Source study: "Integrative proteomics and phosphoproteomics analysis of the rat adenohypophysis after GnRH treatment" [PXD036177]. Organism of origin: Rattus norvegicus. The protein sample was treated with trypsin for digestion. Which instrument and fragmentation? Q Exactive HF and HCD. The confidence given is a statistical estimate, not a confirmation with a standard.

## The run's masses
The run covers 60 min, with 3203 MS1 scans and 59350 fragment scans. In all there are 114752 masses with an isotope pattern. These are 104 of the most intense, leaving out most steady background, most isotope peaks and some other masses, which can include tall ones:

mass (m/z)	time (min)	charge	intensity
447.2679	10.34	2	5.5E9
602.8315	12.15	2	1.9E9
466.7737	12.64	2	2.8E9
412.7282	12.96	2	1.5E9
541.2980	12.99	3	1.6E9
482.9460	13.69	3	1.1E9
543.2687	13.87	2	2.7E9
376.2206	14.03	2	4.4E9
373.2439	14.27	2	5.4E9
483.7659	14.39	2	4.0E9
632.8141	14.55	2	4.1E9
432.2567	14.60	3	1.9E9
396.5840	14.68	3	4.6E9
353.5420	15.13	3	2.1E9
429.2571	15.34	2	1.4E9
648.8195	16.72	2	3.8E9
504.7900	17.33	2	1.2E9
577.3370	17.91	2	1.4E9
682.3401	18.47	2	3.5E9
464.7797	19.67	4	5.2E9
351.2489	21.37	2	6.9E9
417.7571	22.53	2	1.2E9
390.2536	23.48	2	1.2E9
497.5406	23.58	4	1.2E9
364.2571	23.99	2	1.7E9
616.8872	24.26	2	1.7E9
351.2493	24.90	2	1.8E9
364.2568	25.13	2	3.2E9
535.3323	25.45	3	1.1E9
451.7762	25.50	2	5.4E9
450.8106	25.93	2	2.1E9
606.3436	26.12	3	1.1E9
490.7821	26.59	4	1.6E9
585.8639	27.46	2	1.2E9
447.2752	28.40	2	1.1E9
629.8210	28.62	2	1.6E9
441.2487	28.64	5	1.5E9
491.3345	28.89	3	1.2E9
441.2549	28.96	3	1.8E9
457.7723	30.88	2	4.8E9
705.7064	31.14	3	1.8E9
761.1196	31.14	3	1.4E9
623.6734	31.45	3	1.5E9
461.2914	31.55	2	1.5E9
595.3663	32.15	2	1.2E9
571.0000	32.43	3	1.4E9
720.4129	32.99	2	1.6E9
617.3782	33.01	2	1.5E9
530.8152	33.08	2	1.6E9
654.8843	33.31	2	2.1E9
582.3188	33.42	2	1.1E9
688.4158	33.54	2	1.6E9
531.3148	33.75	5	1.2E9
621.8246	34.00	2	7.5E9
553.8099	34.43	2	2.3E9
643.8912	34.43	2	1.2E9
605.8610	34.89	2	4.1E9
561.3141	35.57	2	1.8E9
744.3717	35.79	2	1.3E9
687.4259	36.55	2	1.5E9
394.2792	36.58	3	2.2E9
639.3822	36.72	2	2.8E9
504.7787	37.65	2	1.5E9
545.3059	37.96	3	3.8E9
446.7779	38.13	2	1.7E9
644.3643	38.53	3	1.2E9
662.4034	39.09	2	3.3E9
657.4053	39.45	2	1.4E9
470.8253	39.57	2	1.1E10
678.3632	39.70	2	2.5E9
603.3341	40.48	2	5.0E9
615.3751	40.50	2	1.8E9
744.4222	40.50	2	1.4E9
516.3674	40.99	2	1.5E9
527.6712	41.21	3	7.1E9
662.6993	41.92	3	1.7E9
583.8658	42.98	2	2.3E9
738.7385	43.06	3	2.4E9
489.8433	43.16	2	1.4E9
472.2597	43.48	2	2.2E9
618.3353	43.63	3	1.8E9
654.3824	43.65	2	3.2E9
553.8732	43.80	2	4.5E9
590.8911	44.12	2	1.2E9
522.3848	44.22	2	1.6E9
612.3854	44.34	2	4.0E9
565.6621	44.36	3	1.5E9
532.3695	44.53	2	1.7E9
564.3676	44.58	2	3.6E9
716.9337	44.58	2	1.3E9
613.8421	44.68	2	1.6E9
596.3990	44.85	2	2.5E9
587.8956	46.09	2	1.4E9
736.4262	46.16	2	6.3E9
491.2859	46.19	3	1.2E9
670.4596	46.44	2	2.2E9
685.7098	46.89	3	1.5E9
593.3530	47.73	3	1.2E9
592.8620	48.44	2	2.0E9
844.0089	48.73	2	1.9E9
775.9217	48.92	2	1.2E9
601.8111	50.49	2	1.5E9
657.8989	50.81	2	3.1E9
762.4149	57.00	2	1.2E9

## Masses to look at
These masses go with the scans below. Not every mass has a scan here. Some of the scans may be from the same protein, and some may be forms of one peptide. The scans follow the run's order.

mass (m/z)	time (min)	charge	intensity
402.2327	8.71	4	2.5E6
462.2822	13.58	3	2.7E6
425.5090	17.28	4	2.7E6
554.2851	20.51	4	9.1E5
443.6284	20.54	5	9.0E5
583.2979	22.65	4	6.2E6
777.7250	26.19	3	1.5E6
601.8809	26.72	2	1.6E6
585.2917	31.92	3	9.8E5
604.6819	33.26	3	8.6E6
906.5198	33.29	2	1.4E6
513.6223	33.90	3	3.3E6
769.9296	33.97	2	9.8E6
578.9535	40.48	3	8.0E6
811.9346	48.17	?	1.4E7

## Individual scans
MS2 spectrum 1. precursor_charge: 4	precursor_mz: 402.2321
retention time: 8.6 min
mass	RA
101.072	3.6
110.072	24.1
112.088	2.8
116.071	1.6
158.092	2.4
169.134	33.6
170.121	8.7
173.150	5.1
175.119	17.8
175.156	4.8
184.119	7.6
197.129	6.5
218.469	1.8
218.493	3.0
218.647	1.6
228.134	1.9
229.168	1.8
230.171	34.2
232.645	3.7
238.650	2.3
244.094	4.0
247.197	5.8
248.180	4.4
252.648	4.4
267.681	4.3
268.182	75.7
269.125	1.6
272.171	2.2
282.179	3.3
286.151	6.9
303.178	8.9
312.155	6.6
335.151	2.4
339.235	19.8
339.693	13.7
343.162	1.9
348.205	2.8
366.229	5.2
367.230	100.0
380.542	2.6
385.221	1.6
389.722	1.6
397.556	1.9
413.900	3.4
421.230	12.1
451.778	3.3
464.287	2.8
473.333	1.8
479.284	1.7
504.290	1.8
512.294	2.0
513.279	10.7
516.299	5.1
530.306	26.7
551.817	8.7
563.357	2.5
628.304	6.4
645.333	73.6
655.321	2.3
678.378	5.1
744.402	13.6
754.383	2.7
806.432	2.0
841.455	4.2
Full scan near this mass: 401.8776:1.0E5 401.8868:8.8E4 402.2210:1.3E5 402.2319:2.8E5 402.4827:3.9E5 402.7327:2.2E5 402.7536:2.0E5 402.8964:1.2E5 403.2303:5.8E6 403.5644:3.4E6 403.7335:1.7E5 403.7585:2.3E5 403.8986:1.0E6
Top candidate: (+229.16)-HHAEC(+57.02)LK(+229.16)PR
How sure: firm, 99%
Close rivals: n/a
Source protein: Prickle planar cell polarity protein 2 (Prickle2, A0ABK0LLG8)
Assignments: H immonium (110.072), R-17 immonium (112.088), y1-17 (158.092), y1 (175.119), b1^2 (184.119), whole tag (230.171), b2^2 (252.648), y2 (272.171), a1 (339.235), b1 (367.230), y8^3 (413.900), y5^2 (451.778), b2 (504.290), y6^2 (516.299), y7^2 (551.817)

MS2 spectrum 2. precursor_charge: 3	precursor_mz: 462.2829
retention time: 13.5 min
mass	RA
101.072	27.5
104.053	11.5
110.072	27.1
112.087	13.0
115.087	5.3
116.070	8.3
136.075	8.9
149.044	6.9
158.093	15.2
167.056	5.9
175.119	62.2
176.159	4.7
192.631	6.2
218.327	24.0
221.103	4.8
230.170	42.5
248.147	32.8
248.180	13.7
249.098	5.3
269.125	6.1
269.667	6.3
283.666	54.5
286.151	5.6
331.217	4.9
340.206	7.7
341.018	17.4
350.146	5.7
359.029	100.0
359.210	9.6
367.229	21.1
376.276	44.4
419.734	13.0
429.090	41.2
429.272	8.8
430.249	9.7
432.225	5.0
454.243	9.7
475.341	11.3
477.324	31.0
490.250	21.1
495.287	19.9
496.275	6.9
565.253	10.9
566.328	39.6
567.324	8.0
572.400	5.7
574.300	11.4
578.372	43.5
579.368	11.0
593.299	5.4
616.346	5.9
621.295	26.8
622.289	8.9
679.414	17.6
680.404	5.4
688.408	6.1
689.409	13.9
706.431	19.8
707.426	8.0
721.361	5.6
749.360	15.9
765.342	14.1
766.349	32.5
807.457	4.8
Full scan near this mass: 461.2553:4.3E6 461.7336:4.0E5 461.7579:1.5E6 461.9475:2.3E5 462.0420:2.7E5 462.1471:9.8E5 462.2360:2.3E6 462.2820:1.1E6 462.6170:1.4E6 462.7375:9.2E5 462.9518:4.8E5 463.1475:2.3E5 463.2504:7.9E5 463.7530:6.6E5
Top candidate: (+229.16)-HQALQTTK(+229.16)
How sure: firm, 99%
Close rivals: n/a
Source protein: C2 calcium-dependent domain containing 5 (C2cd5, A0ABK0LND7)
Assignments: Q immonium (101.072), H immonium (110.072), whole tag (230.170), b2^2 (248.147), b3^2 (283.666), b4^2 (340.206), b1 (367.229), y1 (376.276), y2 (477.324), b2 (495.287), b7-18^2 (496.275), b3 (566.328), y3 (578.372), b4 (679.414), y4-17 (689.409), y4 (706.431)

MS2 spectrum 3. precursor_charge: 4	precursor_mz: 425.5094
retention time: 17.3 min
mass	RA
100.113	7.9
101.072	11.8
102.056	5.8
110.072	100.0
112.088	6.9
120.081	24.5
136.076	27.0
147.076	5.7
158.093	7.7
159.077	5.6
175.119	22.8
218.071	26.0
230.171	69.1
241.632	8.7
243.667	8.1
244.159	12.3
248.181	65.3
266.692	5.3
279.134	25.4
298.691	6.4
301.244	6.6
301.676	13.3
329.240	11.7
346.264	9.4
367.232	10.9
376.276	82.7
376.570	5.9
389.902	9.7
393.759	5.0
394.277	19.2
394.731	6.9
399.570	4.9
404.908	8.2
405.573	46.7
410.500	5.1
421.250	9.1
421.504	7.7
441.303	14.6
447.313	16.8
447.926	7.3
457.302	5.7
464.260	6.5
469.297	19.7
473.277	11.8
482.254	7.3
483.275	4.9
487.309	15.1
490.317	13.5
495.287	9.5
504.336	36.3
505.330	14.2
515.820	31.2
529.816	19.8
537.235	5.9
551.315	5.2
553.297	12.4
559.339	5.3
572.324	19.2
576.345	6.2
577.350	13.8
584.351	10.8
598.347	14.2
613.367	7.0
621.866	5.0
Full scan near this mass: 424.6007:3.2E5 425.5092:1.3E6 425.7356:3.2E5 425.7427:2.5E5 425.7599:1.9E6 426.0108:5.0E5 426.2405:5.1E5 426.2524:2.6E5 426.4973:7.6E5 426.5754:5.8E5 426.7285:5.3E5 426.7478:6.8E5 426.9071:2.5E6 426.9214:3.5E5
Top candidate: (+229.16)-EAEK(+229.16)AAHQK(+229.16)
How sure: good, 90%
Close rivals: n/a
Source protein: POP1 homolog, ribonuclease P/MRP subunit (Pop1, D4AE75)
Assignments: Q immonium (101.072), E immonium (102.056), H immonium (110.072), whole tag (230.171), y2-17^2 (244.159), y1 (376.276), parent-17^4 (421.250), parent-17^4 M+1 (421.504), y2-17 (487.309), y2 (504.336), b6^2 (529.816), b7^2 (598.347)

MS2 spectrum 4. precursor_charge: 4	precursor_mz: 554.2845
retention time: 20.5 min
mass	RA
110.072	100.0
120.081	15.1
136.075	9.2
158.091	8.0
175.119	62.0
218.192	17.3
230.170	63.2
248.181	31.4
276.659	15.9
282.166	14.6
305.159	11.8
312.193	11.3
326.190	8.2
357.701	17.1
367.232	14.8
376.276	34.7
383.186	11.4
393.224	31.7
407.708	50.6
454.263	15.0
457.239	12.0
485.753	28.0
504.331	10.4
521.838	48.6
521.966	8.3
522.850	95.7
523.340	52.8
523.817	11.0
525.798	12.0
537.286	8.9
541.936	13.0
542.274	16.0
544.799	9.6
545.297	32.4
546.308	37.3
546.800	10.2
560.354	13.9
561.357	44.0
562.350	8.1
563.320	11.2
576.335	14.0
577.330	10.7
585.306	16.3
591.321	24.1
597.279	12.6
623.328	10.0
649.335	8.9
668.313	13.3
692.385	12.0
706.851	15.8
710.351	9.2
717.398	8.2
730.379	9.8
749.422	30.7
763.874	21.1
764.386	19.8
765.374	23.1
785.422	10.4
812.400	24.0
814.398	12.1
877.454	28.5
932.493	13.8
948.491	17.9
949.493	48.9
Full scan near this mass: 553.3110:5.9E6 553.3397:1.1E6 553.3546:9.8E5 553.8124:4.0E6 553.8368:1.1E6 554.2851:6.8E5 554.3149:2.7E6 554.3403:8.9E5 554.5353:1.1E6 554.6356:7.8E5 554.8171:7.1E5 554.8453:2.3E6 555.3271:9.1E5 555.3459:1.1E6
Top candidate: (+229.16)-HSHPNDDK(+229.16)DSGFFPR
How sure: firm, 99%
Close rivals: n/a
Source protein: Anion exchange protein 3 (Slc4a3, P23348)
Assignments: H immonium (110.072), F immonium (120.081), y1-17 (158.091), y1 (175.119), whole tag (230.170), b1 (367.232), b2 (454.263), y12^3 (541.936), y12^3 M+1 (542.274), a3 (563.320), b3 (591.321), y5 (623.328), y9^2 (649.335), y10^2 (706.851), y6 (710.351), y11^2 (763.874), y12^2 (812.400)

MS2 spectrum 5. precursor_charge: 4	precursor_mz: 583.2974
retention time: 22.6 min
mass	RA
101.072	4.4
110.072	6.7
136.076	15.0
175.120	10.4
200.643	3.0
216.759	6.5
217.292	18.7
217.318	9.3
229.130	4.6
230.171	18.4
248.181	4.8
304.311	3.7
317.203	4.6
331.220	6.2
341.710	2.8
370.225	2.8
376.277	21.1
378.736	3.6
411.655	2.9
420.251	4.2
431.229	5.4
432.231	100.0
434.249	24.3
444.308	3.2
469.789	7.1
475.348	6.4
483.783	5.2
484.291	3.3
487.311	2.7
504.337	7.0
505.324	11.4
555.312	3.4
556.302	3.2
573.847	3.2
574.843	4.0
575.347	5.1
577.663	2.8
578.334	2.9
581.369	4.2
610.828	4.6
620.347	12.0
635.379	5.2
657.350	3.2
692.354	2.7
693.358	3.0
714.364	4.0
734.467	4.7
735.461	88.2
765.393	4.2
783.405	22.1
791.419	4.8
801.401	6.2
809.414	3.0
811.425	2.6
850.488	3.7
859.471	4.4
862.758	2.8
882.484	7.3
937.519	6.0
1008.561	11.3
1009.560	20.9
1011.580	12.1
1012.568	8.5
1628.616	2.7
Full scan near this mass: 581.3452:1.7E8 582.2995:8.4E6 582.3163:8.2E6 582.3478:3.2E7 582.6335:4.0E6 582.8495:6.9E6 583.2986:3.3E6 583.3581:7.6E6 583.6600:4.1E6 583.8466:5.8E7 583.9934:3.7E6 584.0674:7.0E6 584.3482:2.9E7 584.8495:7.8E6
Top candidate: (+229.16)-TPNDGSYEQHISHMQK(+229.16)
How sure: firm, 99%
Close rivals: n/a
Source protein: C2 calcium-dependent domain containing 5 (C2cd5, A0ABK0LND7)
Assignments: Q immonium (101.072), H immonium (110.072), Y immonium (136.076), whole tag (230.171), b1 (331.220), y1 (376.277), y2-17 (487.311), y2 (504.337), y7^2 (555.312), y8-17^2 (610.828), y3 (635.379), b4 (657.350), b5 (714.364), y10^2 (765.393), b6 (801.401), y5 (859.471)

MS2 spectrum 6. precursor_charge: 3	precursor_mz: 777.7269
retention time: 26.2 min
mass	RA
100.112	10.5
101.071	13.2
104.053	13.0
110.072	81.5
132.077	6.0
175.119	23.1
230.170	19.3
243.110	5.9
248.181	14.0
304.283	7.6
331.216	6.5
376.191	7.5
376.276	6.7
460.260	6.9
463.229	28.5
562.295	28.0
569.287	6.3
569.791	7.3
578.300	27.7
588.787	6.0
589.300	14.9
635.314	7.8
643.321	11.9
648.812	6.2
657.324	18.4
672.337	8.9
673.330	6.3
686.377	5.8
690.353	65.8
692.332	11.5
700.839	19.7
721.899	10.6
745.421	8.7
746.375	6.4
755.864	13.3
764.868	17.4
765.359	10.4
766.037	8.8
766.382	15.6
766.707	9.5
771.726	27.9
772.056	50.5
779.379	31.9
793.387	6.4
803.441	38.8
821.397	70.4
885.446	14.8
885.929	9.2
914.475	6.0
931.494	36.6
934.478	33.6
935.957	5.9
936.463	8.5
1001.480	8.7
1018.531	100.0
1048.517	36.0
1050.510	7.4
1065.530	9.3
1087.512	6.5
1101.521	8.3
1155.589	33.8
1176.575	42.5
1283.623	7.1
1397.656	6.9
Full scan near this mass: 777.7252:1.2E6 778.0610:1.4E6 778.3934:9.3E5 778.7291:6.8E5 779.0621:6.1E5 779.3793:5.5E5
Top candidate: (+229.16)-TEETMLNQHSQLQVSSNR
How sure: firm, 99%
Close rivals: n/a
Source protein: Prickle planar cell polarity protein 2 (Prickle2, A0ABK0LLG8)
Assignments: Q immonium (101.071), M immonium (104.053), H immonium (110.072), y1 (175.119), whole tag (230.170), int. NQ (243.110), b1 (331.216), y3 (376.191), b2 (460.260), y4 (463.229), y5 (562.295), y10-18^2 (569.287), y10-17^2 (569.791), y10^2 (578.300), b3 (589.300), b9-17^2 (648.812), b9^2 (657.324), b4-18 (672.337), y6-17 (673.330), b4 (690.353), b10-17^2 (692.332), b10^2 (700.839), b11-18^2 (755.864), b11^2 (764.868), parent-18^3 (771.726), parent-17^3 (772.056), y7 (803.441), b5 (821.397), b13^2 (885.446), y8-17 (914.475), y8 (931.494), b6 (934.478), y16^2 (936.463), y9 (1018.531), b7 (1048.517), y10 (1155.589), b8 (1176.575)

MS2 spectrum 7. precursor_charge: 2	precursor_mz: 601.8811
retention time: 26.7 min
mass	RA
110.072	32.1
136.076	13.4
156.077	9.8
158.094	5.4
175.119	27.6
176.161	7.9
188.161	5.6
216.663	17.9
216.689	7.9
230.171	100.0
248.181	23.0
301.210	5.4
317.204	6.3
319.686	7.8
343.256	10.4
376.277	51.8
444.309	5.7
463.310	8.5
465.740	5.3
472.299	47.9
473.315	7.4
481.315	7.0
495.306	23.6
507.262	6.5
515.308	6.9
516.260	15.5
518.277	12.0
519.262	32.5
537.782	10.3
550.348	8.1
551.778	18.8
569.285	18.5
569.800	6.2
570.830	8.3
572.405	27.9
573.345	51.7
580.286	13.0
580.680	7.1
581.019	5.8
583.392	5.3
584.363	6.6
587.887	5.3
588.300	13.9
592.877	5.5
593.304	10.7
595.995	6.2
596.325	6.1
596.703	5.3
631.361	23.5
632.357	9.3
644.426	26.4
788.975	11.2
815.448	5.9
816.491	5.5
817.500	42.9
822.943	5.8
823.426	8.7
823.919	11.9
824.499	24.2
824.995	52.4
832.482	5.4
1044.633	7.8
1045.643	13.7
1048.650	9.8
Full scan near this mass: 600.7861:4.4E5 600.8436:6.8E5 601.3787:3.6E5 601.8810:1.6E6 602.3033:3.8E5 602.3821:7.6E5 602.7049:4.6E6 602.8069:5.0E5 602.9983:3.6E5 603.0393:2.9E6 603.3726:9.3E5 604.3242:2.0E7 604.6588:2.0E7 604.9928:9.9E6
Top candidate: (+229.16)-SNSLPVK(+229.16)
How sure: fair, 80%
Close rivals: n/a
Source protein: Calmin (Clmn, A0A8I5ZQ75), if the peptide is right
Assignments: whole tag (230.171), b1 (317.204), y1 (376.277), b3 (518.277), y3 (572.405), parent-18^2 (592.877), b4 (631.361)

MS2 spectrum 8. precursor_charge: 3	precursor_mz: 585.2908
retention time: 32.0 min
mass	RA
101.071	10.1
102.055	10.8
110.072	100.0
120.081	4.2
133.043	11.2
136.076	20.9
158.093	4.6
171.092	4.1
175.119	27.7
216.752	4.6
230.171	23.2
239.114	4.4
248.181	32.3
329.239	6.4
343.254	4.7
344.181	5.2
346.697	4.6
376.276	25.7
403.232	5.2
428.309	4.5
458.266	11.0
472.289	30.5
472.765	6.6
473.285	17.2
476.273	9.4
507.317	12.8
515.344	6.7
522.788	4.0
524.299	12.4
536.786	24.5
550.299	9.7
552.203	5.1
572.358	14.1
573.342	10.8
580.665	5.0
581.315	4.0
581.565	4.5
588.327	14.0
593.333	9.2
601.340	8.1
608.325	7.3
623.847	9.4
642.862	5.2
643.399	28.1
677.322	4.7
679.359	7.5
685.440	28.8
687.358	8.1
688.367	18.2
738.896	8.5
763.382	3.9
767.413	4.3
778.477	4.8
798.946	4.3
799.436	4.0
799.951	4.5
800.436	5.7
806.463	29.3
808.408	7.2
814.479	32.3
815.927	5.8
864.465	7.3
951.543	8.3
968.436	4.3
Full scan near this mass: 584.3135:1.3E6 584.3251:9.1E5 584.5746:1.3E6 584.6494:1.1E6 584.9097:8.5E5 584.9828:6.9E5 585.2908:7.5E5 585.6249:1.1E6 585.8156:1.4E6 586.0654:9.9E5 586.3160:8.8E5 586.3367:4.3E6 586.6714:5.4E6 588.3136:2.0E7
Top candidate: (+229.16)-YSQAEC(+57.02)VHFLDR
How sure: firm, 99%
Close rivals: n/a
Source protein: Ankyrin repeat domain 45 (Ankrd45, A0A8I6AFG1)
Assignments: Q immonium (101.071), E immonium (102.055), H immonium (110.072), F immonium (120.081), C(cam) immonium (133.043), Y immonium (136.076), y1-17 (158.093), y1 (175.119), whole tag (230.171), y5^2 (344.181), y3 (403.232), y4 (550.299), b3 (608.325), b4 (679.359), y5 (687.358), b5 (808.408), b6 (968.436)

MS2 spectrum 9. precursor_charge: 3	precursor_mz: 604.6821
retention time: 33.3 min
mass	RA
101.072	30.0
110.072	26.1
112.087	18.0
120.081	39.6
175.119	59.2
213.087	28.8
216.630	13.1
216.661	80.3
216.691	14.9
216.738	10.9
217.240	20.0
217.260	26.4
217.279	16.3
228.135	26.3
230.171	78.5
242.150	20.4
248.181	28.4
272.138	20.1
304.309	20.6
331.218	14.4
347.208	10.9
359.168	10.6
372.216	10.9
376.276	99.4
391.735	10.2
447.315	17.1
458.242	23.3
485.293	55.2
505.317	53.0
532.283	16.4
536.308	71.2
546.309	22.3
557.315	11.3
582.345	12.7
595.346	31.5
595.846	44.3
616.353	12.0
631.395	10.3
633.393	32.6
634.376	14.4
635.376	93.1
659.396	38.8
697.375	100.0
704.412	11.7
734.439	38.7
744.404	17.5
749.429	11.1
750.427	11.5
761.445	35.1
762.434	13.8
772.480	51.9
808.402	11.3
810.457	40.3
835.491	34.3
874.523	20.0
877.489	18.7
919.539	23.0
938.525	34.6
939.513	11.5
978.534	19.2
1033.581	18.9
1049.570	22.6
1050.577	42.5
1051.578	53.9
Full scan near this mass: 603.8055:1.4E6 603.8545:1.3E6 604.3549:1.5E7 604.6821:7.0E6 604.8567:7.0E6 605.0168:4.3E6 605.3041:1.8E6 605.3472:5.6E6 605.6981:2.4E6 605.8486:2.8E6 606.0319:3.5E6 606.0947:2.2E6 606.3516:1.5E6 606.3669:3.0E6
Top candidate: (+229.16)-SPAPDIQLQQEK(+229.16)
How sure: firm, 99%
Close rivals: n/a
Source protein: non-specific serine/threonine protein kinase (Cdc42bpg, D3Z837)
Assignments: Q immonium (101.072), whole tag (230.171), y4-18^2 (372.216), y1 (376.276), b3 (485.293), y2 (505.317), b4 (582.345), y3-17 (616.353), b5 (697.375), y4-17 (744.404), y4 (761.445), b6 (810.457), y5 (874.523), b7 (938.525), b8-18 (1033.581)

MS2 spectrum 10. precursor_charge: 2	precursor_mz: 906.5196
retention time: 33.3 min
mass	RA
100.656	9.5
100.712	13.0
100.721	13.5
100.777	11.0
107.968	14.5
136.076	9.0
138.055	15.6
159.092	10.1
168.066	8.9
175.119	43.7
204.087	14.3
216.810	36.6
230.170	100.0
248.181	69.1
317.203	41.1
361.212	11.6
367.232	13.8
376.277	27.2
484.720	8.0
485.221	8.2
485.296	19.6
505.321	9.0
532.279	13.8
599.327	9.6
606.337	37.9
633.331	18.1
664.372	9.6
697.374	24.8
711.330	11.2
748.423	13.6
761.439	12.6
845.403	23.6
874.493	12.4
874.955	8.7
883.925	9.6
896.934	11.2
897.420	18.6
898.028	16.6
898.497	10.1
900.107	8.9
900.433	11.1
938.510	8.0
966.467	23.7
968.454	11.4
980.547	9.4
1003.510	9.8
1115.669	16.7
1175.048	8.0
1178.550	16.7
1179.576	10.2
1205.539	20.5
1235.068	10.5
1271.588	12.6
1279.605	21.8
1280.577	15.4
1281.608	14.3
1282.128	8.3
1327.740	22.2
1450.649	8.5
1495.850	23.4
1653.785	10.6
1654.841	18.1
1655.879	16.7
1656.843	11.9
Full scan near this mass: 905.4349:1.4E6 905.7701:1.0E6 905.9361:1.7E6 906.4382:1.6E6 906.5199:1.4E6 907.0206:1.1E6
Same neutral mass as scan 9, in a different charge state and at about the same time. Shared peaks include scan 9's b3, b5, b7, y1, y2 and y4.
Top candidate: (+229.16)-SPAPDIQLQQEK(+229.16)
How sure: firm, 99%
Close rivals: n/a
Source protein: non-specific serine/threonine protein kinase (Cdc42bpg, D3Z837)
Assignments: whole tag (230.170), b1 (317.203), y1 (376.277), b3 (485.296), y2 (505.321), y9^2 (664.372), b5 (697.374), y11^2 (748.423), y4 (761.439), b7 (938.510), y7 (1115.669), y9 (1327.740), y11 (1495.850)
Likely interfering peptide: (+229.16)-MGNTPDSASDNLGFR, charge 2, m/z 905.94; its peaks: y1 (175.119), b3 (532.279), y5 (606.337), b6 (845.403), y9 (966.467), y11 (1178.550), b10 (1205.539)

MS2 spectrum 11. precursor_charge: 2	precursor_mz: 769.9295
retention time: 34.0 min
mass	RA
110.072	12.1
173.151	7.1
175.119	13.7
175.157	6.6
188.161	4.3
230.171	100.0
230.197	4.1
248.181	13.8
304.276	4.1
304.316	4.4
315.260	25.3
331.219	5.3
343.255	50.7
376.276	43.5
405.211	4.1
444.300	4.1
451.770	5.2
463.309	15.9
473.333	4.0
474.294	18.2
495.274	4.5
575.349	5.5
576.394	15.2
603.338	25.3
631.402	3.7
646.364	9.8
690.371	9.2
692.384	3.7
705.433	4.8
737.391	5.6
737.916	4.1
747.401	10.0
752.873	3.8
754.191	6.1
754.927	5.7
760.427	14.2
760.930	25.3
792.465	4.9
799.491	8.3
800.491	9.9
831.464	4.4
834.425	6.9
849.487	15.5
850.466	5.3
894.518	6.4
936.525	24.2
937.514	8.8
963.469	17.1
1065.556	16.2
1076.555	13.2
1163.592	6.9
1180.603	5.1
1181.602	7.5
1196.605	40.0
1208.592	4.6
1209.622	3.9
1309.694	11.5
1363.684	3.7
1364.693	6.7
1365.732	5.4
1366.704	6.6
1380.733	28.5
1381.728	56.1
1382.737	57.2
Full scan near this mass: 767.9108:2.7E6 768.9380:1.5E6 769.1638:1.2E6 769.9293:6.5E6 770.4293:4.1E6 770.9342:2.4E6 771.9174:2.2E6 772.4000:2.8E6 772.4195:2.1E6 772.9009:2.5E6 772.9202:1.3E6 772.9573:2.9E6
Top candidate: (+229.16)-IMESGSELSK(+229.16)
How sure: firm, 99%
Close rivals: n/a
Source protein: CCR4-NOT transcription complex subunit 9 (Cnot9, Q5PQL2)
Assignments: whole tag (230.171), a1 (315.260), b1 (343.255), y1 (376.276), y2 (463.309), b2 (474.294), a3 (575.349), y3 (576.394), b3 (603.338), b4 (690.371), y4 (705.433), b5 (747.401), parent-18^2 (760.930), y5 (792.465), b6 (834.425), y6 (849.487), y7 (936.525), b7 (963.469), y8 (1065.556), b8 (1076.555), b9 (1163.592), y9 (1196.605)

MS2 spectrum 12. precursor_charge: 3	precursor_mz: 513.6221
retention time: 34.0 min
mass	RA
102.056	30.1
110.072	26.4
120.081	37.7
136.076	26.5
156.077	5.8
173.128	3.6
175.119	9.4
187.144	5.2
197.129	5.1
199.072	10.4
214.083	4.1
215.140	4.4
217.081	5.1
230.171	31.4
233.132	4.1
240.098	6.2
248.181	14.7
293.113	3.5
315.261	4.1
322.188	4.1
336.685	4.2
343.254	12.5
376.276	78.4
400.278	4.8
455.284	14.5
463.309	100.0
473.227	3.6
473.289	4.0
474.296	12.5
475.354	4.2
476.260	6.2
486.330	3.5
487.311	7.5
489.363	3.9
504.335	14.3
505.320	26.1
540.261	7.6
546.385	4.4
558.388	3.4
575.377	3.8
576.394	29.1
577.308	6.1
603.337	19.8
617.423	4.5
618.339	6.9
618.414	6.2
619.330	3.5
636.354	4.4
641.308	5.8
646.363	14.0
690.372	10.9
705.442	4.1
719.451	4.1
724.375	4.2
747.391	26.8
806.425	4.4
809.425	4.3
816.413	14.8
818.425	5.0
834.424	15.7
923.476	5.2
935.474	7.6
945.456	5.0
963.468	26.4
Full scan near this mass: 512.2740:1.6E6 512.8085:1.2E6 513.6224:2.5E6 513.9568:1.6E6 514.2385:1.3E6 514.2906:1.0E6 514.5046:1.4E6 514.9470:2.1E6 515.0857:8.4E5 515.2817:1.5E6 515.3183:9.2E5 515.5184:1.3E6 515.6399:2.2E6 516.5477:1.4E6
The same neutral mass as scan 11, at another charge and at about the same time. The peaks in common include scan 11's b4, b5, b6, b7, y1, y2, y3 and y4.
Top candidate: (+229.16)-IMESGSELSK(+229.16)
How sure: firm, 99%
Close rivals: n/a
Source protein: CCR4-NOT transcription complex subunit 9 (Cnot9, Q5PQL2)
Assignments: E immonium (102.056), int. ES-18 (199.072), int. ES (217.081), whole tag (230.171), a1 (315.261), b1 (343.254), y1 (376.276), y2 (463.309), b2 (474.296), y3-18 (558.388), y3 (576.394), b3 (603.337), b4 (690.372), y4 (705.442), b5 (747.391), a6 (806.425), b6-18 (816.413), b6 (834.424), a7 (935.474), b7-18 (945.456), b7 (963.468)

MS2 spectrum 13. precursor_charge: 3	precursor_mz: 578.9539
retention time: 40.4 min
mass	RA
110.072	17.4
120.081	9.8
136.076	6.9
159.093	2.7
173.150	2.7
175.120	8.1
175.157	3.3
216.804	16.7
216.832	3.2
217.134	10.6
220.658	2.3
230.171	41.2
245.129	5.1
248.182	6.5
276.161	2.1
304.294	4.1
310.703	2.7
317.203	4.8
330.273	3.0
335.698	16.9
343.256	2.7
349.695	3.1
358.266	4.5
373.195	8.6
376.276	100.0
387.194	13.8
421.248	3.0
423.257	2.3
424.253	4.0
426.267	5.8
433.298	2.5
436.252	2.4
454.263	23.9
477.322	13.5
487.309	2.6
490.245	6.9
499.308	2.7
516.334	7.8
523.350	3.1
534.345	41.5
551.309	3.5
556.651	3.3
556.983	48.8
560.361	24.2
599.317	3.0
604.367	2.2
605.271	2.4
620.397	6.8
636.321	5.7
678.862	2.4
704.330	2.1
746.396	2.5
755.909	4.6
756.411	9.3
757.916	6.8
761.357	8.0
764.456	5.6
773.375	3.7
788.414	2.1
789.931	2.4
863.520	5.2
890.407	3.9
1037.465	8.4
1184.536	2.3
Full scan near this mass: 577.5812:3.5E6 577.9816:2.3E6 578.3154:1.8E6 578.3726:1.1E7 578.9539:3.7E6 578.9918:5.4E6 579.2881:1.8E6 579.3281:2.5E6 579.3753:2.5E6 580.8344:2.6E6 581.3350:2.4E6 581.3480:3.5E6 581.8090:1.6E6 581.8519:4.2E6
Top candidate: (+229.16)-SHPFFEGVDWER
How sure: firm, 99%
Close rivals: n/a
Source protein: non-specific serine/threonine protein kinase (Cdc42bpg, D3Z837)
Assignments: H immonium (110.072), F immonium (120.081), W immonium (159.093), y1 (175.120), whole tag (230.171), b3^2 (276.161), b1 (317.203), b4^2 (349.695), a2 (426.267), b2-18 (436.252), b2 (454.263), y3 (490.245), b3 (551.309), y4 (605.271), y5 (704.330), y6 (761.357), y7 (890.407), y8 (1037.465), y9 (1184.536)

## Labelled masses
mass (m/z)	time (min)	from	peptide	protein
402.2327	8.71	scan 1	(+229.16)-HHAEC(+57.02)LK(+229.16)PR	Prickle2
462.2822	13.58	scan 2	(+229.16)-HQALQTTK(+229.16)	C2cd5
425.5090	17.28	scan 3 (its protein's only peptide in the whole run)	(+229.16)-EAEK(+229.16)AAHQK(+229.16)	Pop1 (rests on one peptide)
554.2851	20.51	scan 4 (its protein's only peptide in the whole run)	(+229.16)-HSHPNDDK(+229.16)DSGFFPR	Slc4a3 (rests on one peptide)
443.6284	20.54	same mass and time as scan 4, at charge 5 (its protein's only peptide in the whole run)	(+229.16)-HSHPNDDK(+229.16)DSGFFPR	Slc4a3 (rests on one peptide)
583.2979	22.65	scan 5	(+229.16)-TPNDGSYEQHISHMQK(+229.16)	C2cd5
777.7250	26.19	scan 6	(+229.16)-TEETMLNQHSQLQVSSNR	Prickle2
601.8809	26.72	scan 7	(+229.16)-SNSLPVK(+229.16) (uncertain)	Clmn, if the peptide is right
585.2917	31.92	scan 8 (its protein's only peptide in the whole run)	(+229.16)-YSQAEC(+57.02)VHFLDR	Ankrd45 (rests on one peptide)
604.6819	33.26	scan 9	(+229.16)-SPAPDIQLQQEK(+229.16)	Cdc42bpg
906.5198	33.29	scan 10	(+229.16)-SPAPDIQLQQEK(+229.16)	Cdc42bpg
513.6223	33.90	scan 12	(+229.16)-IMESGSELSK(+229.16)	Cnot9
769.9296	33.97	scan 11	(+229.16)-IMESGSELSK(+229.16)	Cnot9
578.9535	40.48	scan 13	(+229.16)-SHPFFEGVDWER	Cdc42bpg
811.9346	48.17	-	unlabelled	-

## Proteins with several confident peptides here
- Scans 1 and 6: 2 peptides of Prickle planar cell polarity protein 2 (Prickle2, A0ABK0LLG8). These scans cover residues 186-194 and 347-364 of its 847 residues.
- Scans 2 and 5: 2 peptides of C2 calcium-dependent domain containing 5 (C2cd5, A0ABK0LND7). These scans cover residues 663-678 and 861-868 of its 1111 residues.
- Scans 9, 10 and 13: 2 peptides of non-specific serine/threonine protein kinase (Cdc42bpg, D3Z837). These scans cover residues 333-344 and 487-498 of its 1557 residues.